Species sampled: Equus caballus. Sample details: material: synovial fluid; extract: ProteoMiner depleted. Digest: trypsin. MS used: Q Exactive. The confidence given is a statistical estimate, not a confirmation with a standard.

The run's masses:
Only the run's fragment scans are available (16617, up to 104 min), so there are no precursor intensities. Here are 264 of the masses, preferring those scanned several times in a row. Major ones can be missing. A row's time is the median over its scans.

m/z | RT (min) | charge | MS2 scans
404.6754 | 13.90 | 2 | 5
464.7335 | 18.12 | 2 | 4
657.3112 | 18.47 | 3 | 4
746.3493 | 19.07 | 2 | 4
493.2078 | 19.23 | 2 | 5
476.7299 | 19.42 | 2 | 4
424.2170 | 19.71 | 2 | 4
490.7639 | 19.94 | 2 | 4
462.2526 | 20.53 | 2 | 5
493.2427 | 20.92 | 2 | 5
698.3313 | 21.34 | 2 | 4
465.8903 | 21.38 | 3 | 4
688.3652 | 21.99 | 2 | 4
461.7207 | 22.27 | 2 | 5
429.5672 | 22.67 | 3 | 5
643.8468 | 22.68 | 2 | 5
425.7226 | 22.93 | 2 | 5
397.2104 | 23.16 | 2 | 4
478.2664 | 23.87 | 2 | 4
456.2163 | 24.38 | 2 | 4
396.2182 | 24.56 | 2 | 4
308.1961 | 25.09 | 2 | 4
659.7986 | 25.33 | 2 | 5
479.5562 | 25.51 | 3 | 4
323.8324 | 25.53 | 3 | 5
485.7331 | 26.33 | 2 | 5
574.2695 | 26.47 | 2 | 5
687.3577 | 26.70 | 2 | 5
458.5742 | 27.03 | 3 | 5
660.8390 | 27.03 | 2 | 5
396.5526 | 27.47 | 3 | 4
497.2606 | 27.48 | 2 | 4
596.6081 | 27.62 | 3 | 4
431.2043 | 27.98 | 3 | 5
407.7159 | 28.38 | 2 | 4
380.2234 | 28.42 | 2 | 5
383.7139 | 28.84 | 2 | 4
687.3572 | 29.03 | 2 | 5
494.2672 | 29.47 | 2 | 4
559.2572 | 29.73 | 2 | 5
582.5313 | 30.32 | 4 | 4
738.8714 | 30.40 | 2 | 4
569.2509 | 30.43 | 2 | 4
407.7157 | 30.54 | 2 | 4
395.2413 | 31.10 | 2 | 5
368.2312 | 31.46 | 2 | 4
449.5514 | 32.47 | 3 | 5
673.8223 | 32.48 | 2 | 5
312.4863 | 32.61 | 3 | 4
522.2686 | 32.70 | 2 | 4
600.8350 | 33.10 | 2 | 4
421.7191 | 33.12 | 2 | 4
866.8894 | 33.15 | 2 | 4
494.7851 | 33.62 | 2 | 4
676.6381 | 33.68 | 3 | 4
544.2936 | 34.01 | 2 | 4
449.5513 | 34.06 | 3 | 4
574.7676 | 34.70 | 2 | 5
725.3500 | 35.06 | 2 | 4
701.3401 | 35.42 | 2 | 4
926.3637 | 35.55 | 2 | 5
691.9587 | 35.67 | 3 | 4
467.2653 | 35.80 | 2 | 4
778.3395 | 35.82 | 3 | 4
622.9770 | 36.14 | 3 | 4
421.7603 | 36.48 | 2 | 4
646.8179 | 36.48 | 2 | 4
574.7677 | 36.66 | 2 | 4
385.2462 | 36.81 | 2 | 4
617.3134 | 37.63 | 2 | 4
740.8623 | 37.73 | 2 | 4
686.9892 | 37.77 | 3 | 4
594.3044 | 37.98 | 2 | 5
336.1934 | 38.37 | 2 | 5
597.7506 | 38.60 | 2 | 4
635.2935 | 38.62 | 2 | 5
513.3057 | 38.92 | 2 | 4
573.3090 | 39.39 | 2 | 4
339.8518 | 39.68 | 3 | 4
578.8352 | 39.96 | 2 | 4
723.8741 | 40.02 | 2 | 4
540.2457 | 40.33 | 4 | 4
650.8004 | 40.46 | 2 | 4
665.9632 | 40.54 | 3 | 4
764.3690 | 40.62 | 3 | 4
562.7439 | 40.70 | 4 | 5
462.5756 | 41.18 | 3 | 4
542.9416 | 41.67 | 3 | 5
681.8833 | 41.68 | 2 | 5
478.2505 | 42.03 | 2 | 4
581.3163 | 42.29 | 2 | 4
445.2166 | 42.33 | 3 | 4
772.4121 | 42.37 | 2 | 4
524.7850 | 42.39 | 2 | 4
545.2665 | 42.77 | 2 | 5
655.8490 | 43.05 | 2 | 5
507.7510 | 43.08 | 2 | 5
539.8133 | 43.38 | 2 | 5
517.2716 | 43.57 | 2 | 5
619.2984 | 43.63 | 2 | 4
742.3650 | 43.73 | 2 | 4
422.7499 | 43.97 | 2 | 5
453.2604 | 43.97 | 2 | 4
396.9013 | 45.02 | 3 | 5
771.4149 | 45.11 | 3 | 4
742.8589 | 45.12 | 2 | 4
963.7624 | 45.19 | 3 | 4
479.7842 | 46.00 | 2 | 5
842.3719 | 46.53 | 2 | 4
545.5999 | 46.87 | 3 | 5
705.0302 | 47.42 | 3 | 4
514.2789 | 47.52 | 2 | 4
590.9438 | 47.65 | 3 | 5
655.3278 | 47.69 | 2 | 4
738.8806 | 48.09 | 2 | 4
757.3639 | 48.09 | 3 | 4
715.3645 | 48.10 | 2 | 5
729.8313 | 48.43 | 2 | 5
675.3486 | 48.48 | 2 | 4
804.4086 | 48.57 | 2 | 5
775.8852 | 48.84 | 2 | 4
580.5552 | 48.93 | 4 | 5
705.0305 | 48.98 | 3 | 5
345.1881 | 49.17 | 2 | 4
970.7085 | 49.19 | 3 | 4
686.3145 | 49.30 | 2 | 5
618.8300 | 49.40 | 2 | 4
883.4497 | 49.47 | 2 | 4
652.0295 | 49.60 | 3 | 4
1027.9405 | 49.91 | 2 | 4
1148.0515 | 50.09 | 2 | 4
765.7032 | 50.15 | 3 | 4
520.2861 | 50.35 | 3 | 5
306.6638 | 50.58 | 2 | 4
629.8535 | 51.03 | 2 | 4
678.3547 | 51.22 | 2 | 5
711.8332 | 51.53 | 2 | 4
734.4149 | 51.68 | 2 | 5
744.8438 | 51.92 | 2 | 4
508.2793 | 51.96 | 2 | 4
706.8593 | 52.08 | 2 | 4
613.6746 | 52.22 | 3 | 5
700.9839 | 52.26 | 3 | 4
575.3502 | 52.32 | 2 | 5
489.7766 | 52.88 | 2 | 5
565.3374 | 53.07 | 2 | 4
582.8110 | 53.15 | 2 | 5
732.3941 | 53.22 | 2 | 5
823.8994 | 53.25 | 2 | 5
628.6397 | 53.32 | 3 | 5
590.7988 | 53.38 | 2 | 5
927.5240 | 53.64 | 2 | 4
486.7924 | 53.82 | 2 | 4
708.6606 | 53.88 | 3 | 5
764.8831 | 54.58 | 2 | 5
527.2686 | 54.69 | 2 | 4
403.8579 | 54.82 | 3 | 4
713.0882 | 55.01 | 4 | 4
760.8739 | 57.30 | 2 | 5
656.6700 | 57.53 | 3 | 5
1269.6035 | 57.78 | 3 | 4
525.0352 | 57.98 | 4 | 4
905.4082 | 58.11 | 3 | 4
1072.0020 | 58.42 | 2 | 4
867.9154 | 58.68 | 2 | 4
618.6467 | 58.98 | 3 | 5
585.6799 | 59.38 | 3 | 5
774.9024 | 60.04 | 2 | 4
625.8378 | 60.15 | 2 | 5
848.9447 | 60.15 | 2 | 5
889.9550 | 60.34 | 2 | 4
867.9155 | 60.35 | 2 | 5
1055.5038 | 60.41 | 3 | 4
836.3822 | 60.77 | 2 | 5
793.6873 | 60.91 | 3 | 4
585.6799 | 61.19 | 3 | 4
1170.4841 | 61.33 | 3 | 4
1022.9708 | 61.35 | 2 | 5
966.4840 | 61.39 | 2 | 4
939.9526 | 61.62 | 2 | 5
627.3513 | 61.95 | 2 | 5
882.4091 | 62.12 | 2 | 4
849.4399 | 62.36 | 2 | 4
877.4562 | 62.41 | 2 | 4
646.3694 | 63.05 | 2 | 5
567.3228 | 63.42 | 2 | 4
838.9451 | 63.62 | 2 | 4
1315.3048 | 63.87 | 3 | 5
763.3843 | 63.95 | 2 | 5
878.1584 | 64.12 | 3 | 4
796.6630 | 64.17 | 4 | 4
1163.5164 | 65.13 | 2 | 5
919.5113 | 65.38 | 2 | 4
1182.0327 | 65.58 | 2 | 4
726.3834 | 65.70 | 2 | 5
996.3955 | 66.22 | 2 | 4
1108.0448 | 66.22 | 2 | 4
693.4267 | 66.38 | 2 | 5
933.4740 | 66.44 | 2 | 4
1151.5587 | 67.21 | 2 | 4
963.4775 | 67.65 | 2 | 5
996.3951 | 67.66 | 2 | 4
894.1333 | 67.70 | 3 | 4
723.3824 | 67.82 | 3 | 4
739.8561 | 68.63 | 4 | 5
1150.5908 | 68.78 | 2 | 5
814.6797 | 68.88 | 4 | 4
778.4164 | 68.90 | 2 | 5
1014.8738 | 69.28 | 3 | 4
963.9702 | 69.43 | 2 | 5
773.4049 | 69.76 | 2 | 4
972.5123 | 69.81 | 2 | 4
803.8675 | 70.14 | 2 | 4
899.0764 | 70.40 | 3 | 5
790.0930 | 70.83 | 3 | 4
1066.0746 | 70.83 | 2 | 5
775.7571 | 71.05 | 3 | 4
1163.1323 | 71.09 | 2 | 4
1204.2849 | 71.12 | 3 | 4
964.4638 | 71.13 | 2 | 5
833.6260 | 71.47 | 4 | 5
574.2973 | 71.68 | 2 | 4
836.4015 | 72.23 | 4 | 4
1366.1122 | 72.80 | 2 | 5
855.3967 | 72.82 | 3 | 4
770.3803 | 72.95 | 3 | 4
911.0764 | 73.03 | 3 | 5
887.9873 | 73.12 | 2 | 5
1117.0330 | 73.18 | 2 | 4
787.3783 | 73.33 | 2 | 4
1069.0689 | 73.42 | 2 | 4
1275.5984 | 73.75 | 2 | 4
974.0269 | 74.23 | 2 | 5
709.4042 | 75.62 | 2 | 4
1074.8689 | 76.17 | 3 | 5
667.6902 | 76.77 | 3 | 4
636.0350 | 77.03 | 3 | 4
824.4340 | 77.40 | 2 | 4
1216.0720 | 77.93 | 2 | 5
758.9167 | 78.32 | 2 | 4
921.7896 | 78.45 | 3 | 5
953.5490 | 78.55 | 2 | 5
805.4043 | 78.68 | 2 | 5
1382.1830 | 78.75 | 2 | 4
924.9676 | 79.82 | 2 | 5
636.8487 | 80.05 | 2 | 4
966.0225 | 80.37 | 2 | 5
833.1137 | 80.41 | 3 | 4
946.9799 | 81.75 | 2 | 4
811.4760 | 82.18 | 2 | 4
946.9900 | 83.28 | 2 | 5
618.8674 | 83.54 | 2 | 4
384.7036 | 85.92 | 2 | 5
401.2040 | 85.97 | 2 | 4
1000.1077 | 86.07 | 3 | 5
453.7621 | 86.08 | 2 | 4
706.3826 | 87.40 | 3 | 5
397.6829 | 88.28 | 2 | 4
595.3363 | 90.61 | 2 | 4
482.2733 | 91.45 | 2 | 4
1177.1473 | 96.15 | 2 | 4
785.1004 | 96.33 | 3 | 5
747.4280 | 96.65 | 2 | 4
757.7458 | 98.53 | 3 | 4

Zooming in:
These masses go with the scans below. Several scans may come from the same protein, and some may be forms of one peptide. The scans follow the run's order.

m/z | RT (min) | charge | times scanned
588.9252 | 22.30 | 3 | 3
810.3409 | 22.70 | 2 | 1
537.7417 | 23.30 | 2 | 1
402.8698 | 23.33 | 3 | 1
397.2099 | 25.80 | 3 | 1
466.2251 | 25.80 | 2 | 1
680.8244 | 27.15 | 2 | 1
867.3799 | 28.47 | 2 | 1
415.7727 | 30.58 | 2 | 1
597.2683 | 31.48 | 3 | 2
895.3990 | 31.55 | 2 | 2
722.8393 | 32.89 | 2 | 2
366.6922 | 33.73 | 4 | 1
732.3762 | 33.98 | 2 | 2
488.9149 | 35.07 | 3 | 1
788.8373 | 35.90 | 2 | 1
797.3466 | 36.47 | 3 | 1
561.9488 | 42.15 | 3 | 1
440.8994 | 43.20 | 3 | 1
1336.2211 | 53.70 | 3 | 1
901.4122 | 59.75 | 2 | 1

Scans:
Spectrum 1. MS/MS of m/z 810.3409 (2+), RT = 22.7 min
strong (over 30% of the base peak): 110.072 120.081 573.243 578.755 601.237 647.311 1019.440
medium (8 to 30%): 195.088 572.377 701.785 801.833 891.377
Explained peaks: y6 at 647.311; y8 at 891.377; y10 at 1019.440; y11^2+ at 578.755; b6 at 601.237; b14^2+ at 701.785; a6 at 573.243; precursor-17^2+ at 801.833; int GH at 195.088; Imm-H at 110.072; Imm-F at 120.081
Proposed peptide: FGDSGHGAEDSRADQA
Reliability: fairly confident
Runners-up: n/a
Source protein: Serum amyloid A protein (LOC102150143, F6ZPQ6)

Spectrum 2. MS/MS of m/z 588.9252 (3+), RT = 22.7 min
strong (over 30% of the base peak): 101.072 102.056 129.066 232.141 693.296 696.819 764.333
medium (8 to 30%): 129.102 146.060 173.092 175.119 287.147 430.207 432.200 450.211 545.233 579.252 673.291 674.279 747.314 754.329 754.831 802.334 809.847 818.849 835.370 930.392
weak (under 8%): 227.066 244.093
Explained peaks: y1 at 175.119; y2 at 232.141; y3 at 450.211; y4 at 579.252; y5 at 693.296; y6 at 764.333; y7 at 835.370; y12^2+ at 696.819; y13^2+ at 754.329; y14^2+ at 818.849; b2 at 129.066; b8 at 802.334; b9 at 930.392; y3-18 at 432.200; y6-17 at 747.314; y14-18^2+ at 809.847; a2 at 101.072; int DQ at 244.093; int DSRA at 430.207; Imm-E at 102.056; y13^2+ M+1 at 754.831
Proposed peptide: GAEDSRADQAANEW[Dioxidation]GR
Reliability: fairly confident
Runners-up: n/a
Source protein: Serum amyloid A protein (LOC102150143, F6ZPQ6)

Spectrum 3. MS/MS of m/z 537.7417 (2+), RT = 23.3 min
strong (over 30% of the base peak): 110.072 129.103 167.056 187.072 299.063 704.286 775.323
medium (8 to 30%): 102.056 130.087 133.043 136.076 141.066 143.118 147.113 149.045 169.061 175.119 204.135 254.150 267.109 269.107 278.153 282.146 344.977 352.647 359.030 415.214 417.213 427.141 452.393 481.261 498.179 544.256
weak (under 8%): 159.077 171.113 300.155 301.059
Explained peaks: y1 at 147.113; y2 at 278.153; y3 at 415.214; y4 at 544.256; y5 at 704.286; y5^2+ at 352.647; y6 at 775.323; b2 at 187.072; b3 at 300.155; y1-18 at 129.103; y1-17 at 130.087; b2-18 at 169.061; b3-18 at 282.146; a1 at 102.056; a2 at 159.077; int GL-28 at 143.118; int GL at 171.113; int EH at 267.109; int HM at 269.107; int C[Carbamidomethyl]EH at 427.141; int AC[Carbamidomethyl]EH at 498.179; Imm-H at 110.072; Imm-C(cam) at 133.043
Proposed peptide: EGLAC[Carbamidomethyl]EHMK
Reliability: confident
Runners-up: n/a
Source protein: Complement C8 alpha chain (C8A, A0A5F5PQS3)

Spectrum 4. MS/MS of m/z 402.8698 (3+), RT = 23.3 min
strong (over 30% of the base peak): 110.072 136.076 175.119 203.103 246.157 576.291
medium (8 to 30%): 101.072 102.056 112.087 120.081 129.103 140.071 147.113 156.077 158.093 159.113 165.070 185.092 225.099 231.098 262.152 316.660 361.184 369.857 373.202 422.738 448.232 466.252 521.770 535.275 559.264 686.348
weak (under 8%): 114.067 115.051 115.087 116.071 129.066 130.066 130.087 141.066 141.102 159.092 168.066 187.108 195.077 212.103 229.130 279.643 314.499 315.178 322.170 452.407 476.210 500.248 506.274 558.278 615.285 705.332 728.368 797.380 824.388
Explained peaks: y1 at 175.119; y2 at 246.157; y3 at 361.184; y4 at 476.210; y5^2+ at 316.660; y6^2+ at 373.202; y7^2+ at 422.738; y8^2+ at 466.252; y1-17 at 158.093; y2-17 at 229.130; y5-17 at 615.285; y6-17 at 728.368; y9-17^2+ at 521.770; b2-64 at 212.103; int LRDN[Deamidated] at 500.248; Imm-Q at 101.072; Imm-R-17 at 112.087
Proposed peptide: M[Oxidation]QSVLRDN[Deamidated]AR
Reliability: confident
Runners-up: n/a
Source protein: Apolipoprotein A-IV (APOA4, A0A5F5PEE6)

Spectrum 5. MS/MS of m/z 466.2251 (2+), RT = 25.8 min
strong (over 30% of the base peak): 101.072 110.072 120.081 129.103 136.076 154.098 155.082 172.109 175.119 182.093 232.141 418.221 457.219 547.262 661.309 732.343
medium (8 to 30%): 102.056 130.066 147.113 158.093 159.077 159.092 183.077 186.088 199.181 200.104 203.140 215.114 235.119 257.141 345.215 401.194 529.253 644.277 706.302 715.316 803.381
Explained peaks: y1 at 175.119; y2 at 232.141; y3 at 418.221; y4 at 547.262; y5 at 661.309; y6 at 732.343; y7 at 803.381; b2 at 200.104; y1-17 at 158.093; y2-17 at 215.114; y3-17 at 401.194; y4-18 at 529.253; y5-17 at 644.277; y6-17 at 715.316; b2-18 at 182.093; b2-17 at 183.077; a1 at 101.072; a2 at 172.109; precursor-18^2+ at 457.219; int AN at 186.088; Imm-E at 102.056; Imm-W at 159.092
Proposed peptide: QAANEWGR
Reliability: confident
Runners-up: n/a
Source protein: Serum amyloid A protein (LOC102150143, F6ZPQ6)

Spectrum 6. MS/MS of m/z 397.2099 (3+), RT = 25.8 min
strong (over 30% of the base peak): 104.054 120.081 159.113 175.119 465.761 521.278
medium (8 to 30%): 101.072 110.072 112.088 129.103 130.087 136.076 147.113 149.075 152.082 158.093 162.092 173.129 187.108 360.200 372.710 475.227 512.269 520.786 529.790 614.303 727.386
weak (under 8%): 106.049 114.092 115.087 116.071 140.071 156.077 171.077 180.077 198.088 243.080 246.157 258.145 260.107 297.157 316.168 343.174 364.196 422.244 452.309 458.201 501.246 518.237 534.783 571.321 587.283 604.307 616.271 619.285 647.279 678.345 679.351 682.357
Explained peaks: y1 at 175.119; y2 at 246.157; y3 at 360.200; y4 at 475.227; y5^2+ at 316.168; y6^2+ at 372.710; y7^2+ at 422.244; y8^2+ at 465.761; y9^2+ at 529.790; b2 at 260.107; y1-17 at 158.093; y3-17 at 343.174; y4-17 at 458.201; y5-17 at 614.303; y6-17 at 727.386; y6-17^2+ at 364.196; y9-18^2+ at 520.786; y9-17^2+ at 521.278; b2-17 at 243.080; int SV-28 at 159.113; int SV at 187.108; Imm-Q at 101.072; Imm-M at 104.054; Imm-R-17 at 112.088
Proposed peptide: MQSVLRDNAR
Reliability: confident
Runners-up: n/a
Source protein: Apolipoprotein A-IV (APOA4, A0A5F5PEE6)

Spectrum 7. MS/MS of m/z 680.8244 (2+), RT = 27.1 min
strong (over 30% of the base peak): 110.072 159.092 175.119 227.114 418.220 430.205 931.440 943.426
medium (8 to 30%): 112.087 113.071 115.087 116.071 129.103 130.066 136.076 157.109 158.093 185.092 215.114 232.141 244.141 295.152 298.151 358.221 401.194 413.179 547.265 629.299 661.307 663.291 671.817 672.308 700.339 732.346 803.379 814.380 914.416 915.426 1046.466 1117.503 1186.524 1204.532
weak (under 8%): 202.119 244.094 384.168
Compared with scan 5, this peptide measures about 429.20 Da heavier. Shared peaks include that scan's y1, y2, y3, y4, y5, y6 and y7. Moved by the same mass: scan 5's b2 to 629.299 (b6 here).
Explained peaks: y1 at 175.119; y2 at 232.141; y3 at 418.220; y4 at 547.265; y5 at 661.307; y6 at 732.346; y7 at 803.379; y8 at 931.440; y9 at 1046.466; y10 at 1117.503; b2 at 244.141; b4 at 430.205; b6 at 629.299; b7 at 700.339; b8 at 814.380; b9 at 943.426; b11 at 1186.524; y1-18 at 157.109; y1-17 at 158.093; y2-17 at 215.114; y3-17 at 401.194; y8-17 at 914.416; b2-17 at 227.114; b3-17 at 298.151; b4-17 at 413.179; a9 at 915.426; precursor-18^2+ at 671.817; precursor-17^2+ at 672.308; int DQ at 244.094; Imm-R-17 at 112.087; Imm-W at 159.092
Proposed peptide: SRADQAANEWGR
Reliability: confident
Runners-up: n/a
Source protein: Serum amyloid A protein (LOC102150143, F6ZPQ6)

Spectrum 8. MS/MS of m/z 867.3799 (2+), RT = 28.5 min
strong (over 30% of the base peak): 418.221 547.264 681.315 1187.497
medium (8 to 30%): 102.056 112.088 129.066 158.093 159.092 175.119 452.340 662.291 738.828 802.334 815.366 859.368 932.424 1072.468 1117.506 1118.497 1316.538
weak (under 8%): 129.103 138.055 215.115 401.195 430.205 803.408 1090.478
Against scan 2, this peptide measures about 31.01 Da lighter. Recurring here: that scan's b2, b8 and y1. Shifted by that mass, divided by the ion's charge: scan 2's y5 to 662.291, y12^2+ to 681.315, y13^2+ to 738.828.
Explained peaks: y1 at 175.119; y3 at 418.221; y4 at 547.264; y5 at 662.291; y8 at 932.424; y10 at 1118.497; y12^2+ at 681.315; y13^2+ at 738.828; b2 at 129.066; b8 at 802.334; b11 at 1072.468; b12 at 1187.497; b13 at 1316.538; y1-17 at 158.093; y2-17 at 215.115; y3-17 at 401.195; int DSRA at 430.205; Imm-E at 102.056; Imm-R-17 at 112.088; Imm-W at 159.092
Proposed peptide: GAEDSRADQAAN[Deamidated]EWGR
Reliability: confident
Runners-up: n/a
Source protein: Serum amyloid A protein (LOC102150143, F6ZPQ6)

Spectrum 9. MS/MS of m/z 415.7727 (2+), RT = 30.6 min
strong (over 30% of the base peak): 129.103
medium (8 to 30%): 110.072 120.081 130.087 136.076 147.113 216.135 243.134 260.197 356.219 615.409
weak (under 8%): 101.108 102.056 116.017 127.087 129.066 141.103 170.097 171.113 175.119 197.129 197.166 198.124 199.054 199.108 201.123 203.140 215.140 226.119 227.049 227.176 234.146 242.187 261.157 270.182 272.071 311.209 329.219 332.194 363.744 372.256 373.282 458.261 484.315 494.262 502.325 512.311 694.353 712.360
Explained peaks: y1 at 147.113; y2 at 260.197; y3 at 373.282; y4 at 502.325; y5 at 615.409; y6^2+ at 372.256; b2 at 216.135; b3 at 329.219; b4 at 458.261; y1-18 at 129.103; y1-17 at 130.087; y2-18 at 242.187; y4-18 at 484.315; y6-17^2+ at 363.744; b2-18 at 198.124; b2-17 at 199.108; b3-18 at 311.209; int IEI at 356.219; Imm-K at 101.108; Imm-E at 102.056
Proposed peptide: SKIEILK
Reliability: fairly confident
Runners-up: n/a
Source protein: Fibrinogen alpha chain (FGA, A0A3Q2HTG2)

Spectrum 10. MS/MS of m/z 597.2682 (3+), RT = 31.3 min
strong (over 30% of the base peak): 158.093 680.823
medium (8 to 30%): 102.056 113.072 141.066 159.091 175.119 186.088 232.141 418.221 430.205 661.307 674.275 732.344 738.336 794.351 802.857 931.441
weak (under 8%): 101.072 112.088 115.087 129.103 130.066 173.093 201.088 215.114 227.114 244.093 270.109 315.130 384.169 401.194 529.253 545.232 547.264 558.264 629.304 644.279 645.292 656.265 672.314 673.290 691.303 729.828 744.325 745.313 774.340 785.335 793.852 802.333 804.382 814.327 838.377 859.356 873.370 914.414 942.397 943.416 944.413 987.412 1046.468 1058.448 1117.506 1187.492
Compared with scan 8, the neutral mass is about 56.04 Da heavier. Shared peaks include that scan's y1, y3 and y4.
Explained peaks: y1 at 175.119; y2 at 232.141; y3 at 418.221; y4 at 547.264; y5 at 661.307; y6 at 732.344; y8 at 931.441; y9 at 1046.468; y10 at 1117.506; y12^2+ at 680.823; y13^2+ at 738.336; y14^2+ at 802.857; y15^2+ at 838.377; b2 at 186.088; b3 at 315.130; b6 at 673.290; b7 at 744.325; b8 at 859.356; b9 at 987.412; b10 at 1058.448; y2-17 at 215.114; y3-17 at 401.194; y4-18 at 529.253; y5-17 at 644.279; y8-17 at 914.414; y12-17^2+ at 672.314; y13-17^2+ at 729.828; y14-18^2+ at 793.852; y14-17^2+ at 794.351; b6-17 at 656.265; a2 at 158.093; a6 at 645.292; int AE-28 at 173.093; int AE at 201.088; int DQ at 244.093; int DSRA at 430.205; Imm-Q at 101.072; Imm-E at 102.056; Imm-R-17 at 112.088; Imm-W at 159.091
Proposed peptide: [Carbamidomethyl]-GAEDSRADQAANEWGR
Reliability: fairly confident
Runners-up: n/a
Source protein: Serum amyloid A protein (LOC102150143, F6ZPQ6)

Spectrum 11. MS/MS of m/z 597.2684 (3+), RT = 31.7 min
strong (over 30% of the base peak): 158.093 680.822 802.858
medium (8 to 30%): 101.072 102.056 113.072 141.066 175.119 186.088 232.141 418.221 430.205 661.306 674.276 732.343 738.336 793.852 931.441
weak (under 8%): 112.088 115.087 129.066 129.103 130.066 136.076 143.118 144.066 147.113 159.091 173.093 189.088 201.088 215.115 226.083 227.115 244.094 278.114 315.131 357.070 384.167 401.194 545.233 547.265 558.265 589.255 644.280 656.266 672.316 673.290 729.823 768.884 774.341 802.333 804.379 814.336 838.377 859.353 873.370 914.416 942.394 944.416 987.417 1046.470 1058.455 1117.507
The same precursor as scan 10 and at about the same time. Recurring here: scan 10's y6, y8, y9, y10, y12^2+, y13^2+, y14^2+ and y15^2+.
Explained peaks: y1 at 175.119; y2 at 232.141; y3 at 418.221; y4 at 547.265; y5 at 661.306; y6 at 732.343; y8 at 931.441; y9 at 1046.470; y10 at 1117.507; y12^2+ at 680.822; y13^2+ at 738.336; y14^2+ at 802.858; y15^2+ at 838.377; b2 at 186.088; b3 at 315.131; b6 at 673.290; b8 at 859.353; b9 at 987.417; b10 at 1058.455; y2-17 at 215.115; y3-17 at 401.194; y5-17 at 644.280; y8-17 at 914.416; y12-17^2+ at 672.316; y13-17^2+ at 729.823; y14-18^2+ at 793.852; b6-17 at 656.266; a2 at 158.093; int AE-28 at 173.093; int AE at 201.088; int DQ at 244.094; int DSRA at 430.205; Imm-Q at 101.072; Imm-E at 102.056; Imm-R-17 at 112.088; Imm-W at 159.091
Proposed peptide: [Carbamidomethyl]-GAEDSRADQAANEWGR
Reliability: fairly confident
Runners-up: n/a
Source protein: Serum amyloid A protein (LOC102150143, F6ZPQ6)

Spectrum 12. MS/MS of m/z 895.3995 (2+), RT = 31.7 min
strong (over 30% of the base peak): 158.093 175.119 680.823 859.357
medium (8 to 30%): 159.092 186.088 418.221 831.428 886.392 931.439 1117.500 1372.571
Explained peaks: y1 at 175.119; y3 at 418.221; y8 at 931.439; y10 at 1117.500; y12^2+ at 680.823; b2 at 186.088; b8 at 859.357; b13 at 1372.571; a2 at 158.093; precursor-18^2+ at 886.392; Imm-W at 159.092
Proposed peptide: [Carbamidomethyl]-GAEDSRADQAANEWGR
Reliability: doubtful
Runners-up: n/a
Source protein: Serum amyloid A protein (LOC102150143, F6ZPQ6), if the peptide is right

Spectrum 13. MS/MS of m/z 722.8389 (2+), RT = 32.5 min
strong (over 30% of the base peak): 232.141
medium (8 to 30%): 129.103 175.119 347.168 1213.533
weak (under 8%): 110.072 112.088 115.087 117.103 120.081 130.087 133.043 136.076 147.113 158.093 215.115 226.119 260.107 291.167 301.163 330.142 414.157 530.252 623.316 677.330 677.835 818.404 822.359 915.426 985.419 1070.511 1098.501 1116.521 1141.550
Explained peaks: y1 at 175.119; y2 at 232.141; y3 at 347.168; y5 at 623.316; y7 at 915.426; b2 at 260.107; b4 at 530.252; b6 at 822.359; b7 at 985.419; b8 at 1098.501; b9 at 1213.533; y1-17 at 158.093; y2-17 at 215.115; y3-17 at 330.142; a8 at 1070.511; Imm-R-17 at 112.088; Imm-C(cam) at 133.043; Imm-Y at 136.076
Proposed peptide: VC[Carbamidomethyl]NRYEYLN[Deamidated]GR
Reliability: confident
Runners-up: n/a
Source protein: Plasminogen (PLG, A0A9L0SQ87)

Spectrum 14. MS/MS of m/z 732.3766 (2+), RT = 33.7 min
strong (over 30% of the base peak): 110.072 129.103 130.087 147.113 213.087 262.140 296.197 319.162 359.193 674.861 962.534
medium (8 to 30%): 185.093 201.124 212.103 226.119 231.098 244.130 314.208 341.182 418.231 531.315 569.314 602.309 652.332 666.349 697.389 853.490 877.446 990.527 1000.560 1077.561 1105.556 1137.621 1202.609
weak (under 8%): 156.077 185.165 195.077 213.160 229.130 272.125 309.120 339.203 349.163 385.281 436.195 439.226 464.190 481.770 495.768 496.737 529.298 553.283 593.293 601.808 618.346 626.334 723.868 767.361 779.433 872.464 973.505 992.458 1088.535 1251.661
Explained peaks: y1 at 147.113; y2 at 262.140; y3 at 359.193; y5 at 529.298; y7 at 697.389; y8 at 853.490; y9 at 1000.560; y10 at 1137.621; y10^2+ at 569.314; y11 at 1251.661; y11^2+ at 626.334; y12^2+ at 674.861; b2 at 213.087; b4 at 464.190; b6 at 767.361; b9^2+ at 496.737; b10 at 1105.556; b10^2+ at 553.283; b11 at 1202.609; b11^2+ at 601.808; y1-18 at 129.103; y1-17 at 130.087; y2-18 at 244.130; y3-18 at 341.182; y12-17^2+ at 666.349; b2-18 at 195.077; b3-18 at 309.120; b10-17 at 1088.535; b11-17^2+ at 593.293; a2 at 185.093; a4 at 436.195; a10 at 1077.561; precursor-17^2+ at 723.868; int PN at 212.103; int PAG at 226.119; int PAGL at 339.203; int PNH at 349.163; int PNHFR at 652.332; Imm-H at 110.072; b11^2+ M+1 at 602.309
Proposed peptide: DPNHFRPAGLPDK
Reliability: confident
Runners-up: n/a
Source protein: Serum amyloid A protein (LOC102150143, F6ZPQ6)

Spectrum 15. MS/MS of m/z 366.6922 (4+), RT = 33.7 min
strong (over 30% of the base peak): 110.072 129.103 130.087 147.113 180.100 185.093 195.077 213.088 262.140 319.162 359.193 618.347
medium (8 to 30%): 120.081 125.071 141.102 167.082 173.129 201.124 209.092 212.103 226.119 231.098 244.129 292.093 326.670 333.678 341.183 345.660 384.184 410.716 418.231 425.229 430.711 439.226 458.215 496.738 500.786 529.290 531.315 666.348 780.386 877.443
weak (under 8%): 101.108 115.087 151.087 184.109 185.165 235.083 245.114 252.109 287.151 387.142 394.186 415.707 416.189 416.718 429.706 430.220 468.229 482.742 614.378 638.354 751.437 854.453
Same neutral mass as scan 14, at another charge and at about the same time. Shared peaks include that scan's b2, b9^2+, y1, y2 and y3.
Explained peaks: y1 at 147.113; y2 at 262.140; y3 at 359.193; y3^2+ at 180.100; y9^2+ at 500.786; b2 at 213.088; b6^2+ at 384.184; b8^2+ at 468.229; b9^2+ at 496.738; y1-18 at 129.103; y1-17 at 130.087; y2-18 at 244.129; y2-17 at 245.114; y3-18 at 341.183; y12-17^2+ at 666.348; b2-18 at 195.077; a2 at 185.093; int PN-28 at 184.109; int PN at 212.103; int PAG at 226.119; int NH at 252.109; Imm-K at 101.108; Imm-H at 110.072; Imm-F at 120.081
Proposed peptide: DPNHFRPAGLPDK
Reliability: confident
Runners-up: n/a
Source protein: Serum amyloid A protein (LOC102150143, F6ZPQ6)

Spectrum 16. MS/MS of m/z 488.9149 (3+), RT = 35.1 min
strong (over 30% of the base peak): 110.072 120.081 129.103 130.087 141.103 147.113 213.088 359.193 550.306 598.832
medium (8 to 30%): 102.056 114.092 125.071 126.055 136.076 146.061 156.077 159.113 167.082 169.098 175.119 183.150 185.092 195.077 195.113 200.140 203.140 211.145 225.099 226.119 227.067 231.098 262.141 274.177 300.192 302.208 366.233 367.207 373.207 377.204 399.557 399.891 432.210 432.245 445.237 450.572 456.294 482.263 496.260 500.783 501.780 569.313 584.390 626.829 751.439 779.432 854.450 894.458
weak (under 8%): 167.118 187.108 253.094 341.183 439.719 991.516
Compared with scan 15, the neutral mass is about 0.98 Da heavier. Recurring here: that scan's b2, y1, y2, y3 and y9^2+.
Explained peaks: y1 at 147.113; y2 at 262.141; y3 at 359.193; y9^2+ at 500.783; y10^2+ at 569.313; y11^2+ at 626.829; y12^3+ at 450.572; b2 at 213.088; y1-18 at 129.103; y1-17 at 130.087; y3-18 at 341.183; b2-18 at 195.077; a2 at 185.092; int PAG at 226.119; Imm-H at 110.072; Imm-F at 120.081
Proposed peptide: DPN[Deamidated]HFRPAGLPDK
Reliability: confident
Runners-up: n/a
Source protein: Serum amyloid A protein (LOC102150143, F6ZPQ6)

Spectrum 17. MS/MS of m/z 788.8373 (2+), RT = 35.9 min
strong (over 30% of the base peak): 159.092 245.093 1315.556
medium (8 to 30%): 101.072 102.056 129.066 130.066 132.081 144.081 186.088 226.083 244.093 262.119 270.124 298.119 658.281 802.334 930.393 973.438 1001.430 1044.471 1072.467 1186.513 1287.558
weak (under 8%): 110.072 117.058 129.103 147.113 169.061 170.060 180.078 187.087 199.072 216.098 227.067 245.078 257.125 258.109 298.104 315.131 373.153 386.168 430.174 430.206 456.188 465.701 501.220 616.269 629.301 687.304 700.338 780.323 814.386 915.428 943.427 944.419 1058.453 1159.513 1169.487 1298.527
Relative to scan 8, the neutral mass is about 157.09 Da lighter. The peaks in common include that scan's b2, b8 and b11.
Explained peaks: y2 at 262.119; b2 at 129.066; b3 at 258.109; b6 at 616.269; b7 at 687.304; b8 at 802.334; b9 at 930.393; b9^2+ at 465.701; b10 at 1001.430; b10^2+ at 501.220; b11 at 1072.467; b12 at 1186.513; b13 at 1315.556; b13^2+ at 658.281; y3-18 at 373.153; b12-17 at 1169.487; b13-17 at 1298.527; a2 at 101.072; a10 at 973.438; a11 at 1044.471; a13 at 1287.558; precursor-17^2+ at 780.323; int AN at 186.088; int DQ-28 at 216.098; int ED-18 at 227.067; int DQ at 244.093; int ED at 245.078; int AAN at 257.125; int ADQ at 315.131; int ADQA at 386.168; int NEW at 430.174; int DSRA at 430.206; Imm-E at 102.056; Imm-W at 159.092
Proposed peptide: GAEDSRADQAANEWG
Reliability: confident
Runners-up: n/a
Source protein: Serum amyloid A protein (LOC102150143, F6ZPQ6)

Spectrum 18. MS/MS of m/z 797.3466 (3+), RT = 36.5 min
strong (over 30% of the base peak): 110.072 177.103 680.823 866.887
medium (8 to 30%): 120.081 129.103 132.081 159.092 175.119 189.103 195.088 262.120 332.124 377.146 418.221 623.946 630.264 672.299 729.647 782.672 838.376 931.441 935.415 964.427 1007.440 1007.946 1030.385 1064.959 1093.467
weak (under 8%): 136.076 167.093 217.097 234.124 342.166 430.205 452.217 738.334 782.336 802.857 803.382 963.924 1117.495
Against scan 11, this peptide measures about 600.23 Da heavier. Recurring here: that scan's y1, y3, y8, y10, y12^2+, y13^2+, y14^2+ and y15^2+.
Explained peaks: y1 at 175.119; y3 at 418.221; y7 at 803.382; y8 at 931.441; y10 at 1117.495; y12^2+ at 680.823; y13^2+ at 738.334; y14^2+ at 802.857; y15^2+ at 838.376; y16^2+ at 866.887; y17^2+ at 935.415; y18^2+ at 963.924; y19^2+ at 1007.440; y20^2+ at 1064.959; y21^2+ at 1093.467; b2 at 262.120; b3 at 377.146; b10 at 1030.385; a1 at 177.103; a2 at 234.124; int GH-28 at 167.093; int GH at 195.088; int DSRA at 430.205; Imm-H at 110.072; Imm-F at 120.081; Imm-W at 159.092; y18^2+ M+1 at 964.427; y19^2+ M+1 at 1007.946
Proposed peptide: [Carbamidomethyl]-FGDSGHGAEDSRADQAANEWGR
Reliability: fairly confident
Runners-up: n/a
Source protein: Serum amyloid A protein (LOC102150143, F6ZPQ6)

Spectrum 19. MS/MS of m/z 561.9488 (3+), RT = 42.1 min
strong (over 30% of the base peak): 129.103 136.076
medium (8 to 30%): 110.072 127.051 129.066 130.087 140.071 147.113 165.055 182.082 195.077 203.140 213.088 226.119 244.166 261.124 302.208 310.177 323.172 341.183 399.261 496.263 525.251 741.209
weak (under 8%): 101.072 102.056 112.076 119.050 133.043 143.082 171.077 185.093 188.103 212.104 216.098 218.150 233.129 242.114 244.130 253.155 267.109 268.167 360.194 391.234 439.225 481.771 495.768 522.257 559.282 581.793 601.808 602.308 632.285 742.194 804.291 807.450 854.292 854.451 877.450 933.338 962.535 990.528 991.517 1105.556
Explained peaks: y1 at 182.082; y2 at 310.177; y4 at 522.257; b2 at 213.088; b9^2+ at 525.251; b10^2+ at 581.793; b2-18 at 195.077; a2 at 185.093; int PAG at 226.119; int GLP at 268.167; int PDK at 341.183; Imm-H at 110.072; Imm-Y at 136.076
Proposed peptide: DPNH[Carbamidomethyl]FRPAGLPDKY
Reliability: doubtful
Runners-up: n/a
Source protein: Serum amyloid A protein (LOC102150143, F6ZPQ6), if the peptide is right

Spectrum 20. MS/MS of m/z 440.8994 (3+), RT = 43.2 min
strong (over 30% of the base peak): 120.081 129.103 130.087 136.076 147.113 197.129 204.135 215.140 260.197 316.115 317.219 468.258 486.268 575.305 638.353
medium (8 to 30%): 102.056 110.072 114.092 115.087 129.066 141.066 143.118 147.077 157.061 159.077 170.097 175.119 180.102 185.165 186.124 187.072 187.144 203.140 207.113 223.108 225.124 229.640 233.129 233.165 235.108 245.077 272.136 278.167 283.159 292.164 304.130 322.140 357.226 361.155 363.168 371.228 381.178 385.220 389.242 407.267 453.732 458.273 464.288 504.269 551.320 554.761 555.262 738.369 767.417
Explained peaks: y1 at 147.113; y2 at 260.197; y3 at 389.242; y4 at 504.269; y5 at 575.305; y6 at 738.369; b2 at 272.136; b3 at 385.220; b4 at 486.268; b5^2+ at 292.164; y1-18 at 129.103; y1-17 at 130.087; y3-18 at 371.228; b4-18 at 468.258; b5-18^2+ at 283.159; a3 at 357.226; a4 at 458.273; int ADE at 316.115; Imm-E at 102.056; Imm-Y at 136.076
Proposed peptide: N[Deamidated]RLTPYADELK
Reliability: confident
Runners-up: n/a
Source protein: Apolipoprotein A-IV (APOA4, A0A5F5PEE6)

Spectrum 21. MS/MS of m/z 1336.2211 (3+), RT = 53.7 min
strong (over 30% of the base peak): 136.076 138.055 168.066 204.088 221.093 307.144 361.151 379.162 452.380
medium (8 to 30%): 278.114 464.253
Explained peaks: y2 at 307.144; b2 at 221.093; b3 at 278.114; b4 at 379.162; b4-18 at 361.151; Imm-Y at 136.076
Proposed peptide: YGGTIC[Carbamidomethyl]SGDVWDQASC[Carbamidomethyl]HSPASC[Carbamidomethyl]LQQAQC[Carbamidomethyl]GQDFQC[Carbamidomethyl]K
Reliability: tentative
Runners-up: n/a
Source protein: Complement C8 alpha chain (C8A, A0A5F5PQS3), if the peptide is right

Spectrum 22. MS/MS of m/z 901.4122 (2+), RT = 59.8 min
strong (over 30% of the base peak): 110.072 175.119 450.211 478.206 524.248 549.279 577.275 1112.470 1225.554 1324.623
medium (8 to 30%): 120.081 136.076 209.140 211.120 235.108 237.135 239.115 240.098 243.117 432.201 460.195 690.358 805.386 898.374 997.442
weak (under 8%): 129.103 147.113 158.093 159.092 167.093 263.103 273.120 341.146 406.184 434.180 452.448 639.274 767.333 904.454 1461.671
Explained peaks: y1 at 175.119; y4 at 524.248; y5 at 639.274; y6 at 767.333; y7 at 898.374; y8 at 997.442; y9 at 1112.470; y10 at 1225.554; y11 at 1324.623; y12 at 1461.671; b2 at 240.098; b3 at 341.146; b4 at 478.206; b5 at 577.275; b6 at 690.358; b7 at 805.386; b8 at 904.454; y1-17 at 158.093; y2-17 at 273.120; b4-18 at 460.195; a4 at 450.211; a5 at 549.279; int HV-28 at 209.140; int TH-28 at 211.120; int SF at 235.108; int HV at 237.135; int TH at 239.115; int FD at 263.103; Imm-H at 110.072; Imm-F at 120.081
Proposed peptide: [Gln->pyro-Glu]-QQTHVLDVMQDSFDR
Reliability: confident
Runners-up: n/a
Source protein: Clusterin (CLU, Q29482)

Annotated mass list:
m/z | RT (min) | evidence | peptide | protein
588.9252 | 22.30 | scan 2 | GAEDSRADQAANEW[Dioxidation]GR | Serum amyloid A protein (F6ZPQ6)
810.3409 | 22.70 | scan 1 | FGDSGHGAEDSRADQA | Serum amyloid A protein (F6ZPQ6)
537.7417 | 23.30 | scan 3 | EGLAC[Carbamidomethyl]EHMK | C8A
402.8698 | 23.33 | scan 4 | M[Oxidation]QSVLRDN[Deamidated]AR | APOA4
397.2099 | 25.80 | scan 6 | MQSVLRDNAR | APOA4
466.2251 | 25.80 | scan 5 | QAANEWGR | Serum amyloid A protein (F6ZPQ6)
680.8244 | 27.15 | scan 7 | SRADQAANEWGR | Serum amyloid A protein (F6ZPQ6)
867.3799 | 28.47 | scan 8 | GAEDSRADQAAN[Deamidated]EWGR | Serum amyloid A protein (F6ZPQ6)
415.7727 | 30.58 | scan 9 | SKIEILK | FGA
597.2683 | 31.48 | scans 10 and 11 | [Carbamidomethyl]-GAEDSRADQAANEWGR | Serum amyloid A protein (F6ZPQ6)
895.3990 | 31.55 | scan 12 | [Carbamidomethyl]-GAEDSRADQAANEWGR (only a guess) | Serum amyloid A protein (F6ZPQ6), if the peptide is right
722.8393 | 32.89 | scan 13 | VC[Carbamidomethyl]NRYEYLN[Deamidated]GR | PLG
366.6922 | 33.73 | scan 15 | DPNHFRPAGLPDK | Serum amyloid A protein (F6ZPQ6)
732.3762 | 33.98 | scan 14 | DPNHFRPAGLPDK | Serum amyloid A protein (F6ZPQ6)
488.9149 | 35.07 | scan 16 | DPN[Deamidated]HFRPAGLPDK | Serum amyloid A protein (F6ZPQ6)
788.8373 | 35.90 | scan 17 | GAEDSRADQAANEWG | Serum amyloid A protein (F6ZPQ6)
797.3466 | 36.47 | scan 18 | [Carbamidomethyl]-FGDSGHGAEDSRADQAANEWGR | Serum amyloid A protein (F6ZPQ6)
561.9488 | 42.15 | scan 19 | DPNH[Carbamidomethyl]FRPAGLPDKY (only a guess) | Serum amyloid A protein (F6ZPQ6), if the peptide is right
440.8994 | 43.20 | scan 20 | N[Deamidated]RLTPYADELK | APOA4
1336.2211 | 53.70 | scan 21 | YGGTIC[Carbamidomethyl]SGDVWDQASC[Carbamidomethyl]HSPASC[Carbamidomethyl]LQQAQC[Carbamidomethyl]GQDFQC[Carbamidomethyl]K (uncertain) | C8A, if the peptide is right
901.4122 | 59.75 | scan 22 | [Gln->pyro-Glu]-QQTHVLDVMQDSFDR | CLU

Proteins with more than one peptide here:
- Scans 1, 2, 5, 7, 8, 10, 11, 14, 15, 16, 17 and 18: 7 peptides of Serum amyloid A protein (LOC102150143, F6ZPQ6). These scans cover residues 90-111 and 115-127 of its 128 residues. Scans 12 and 19 may belong here too.
- Scans 4, 6 and 20: 2 peptides of Apolipoprotein A-IV (APOA4, A0A5F5PEE6). These scans cover residues 164-173 and 199-209 of its 381 residues.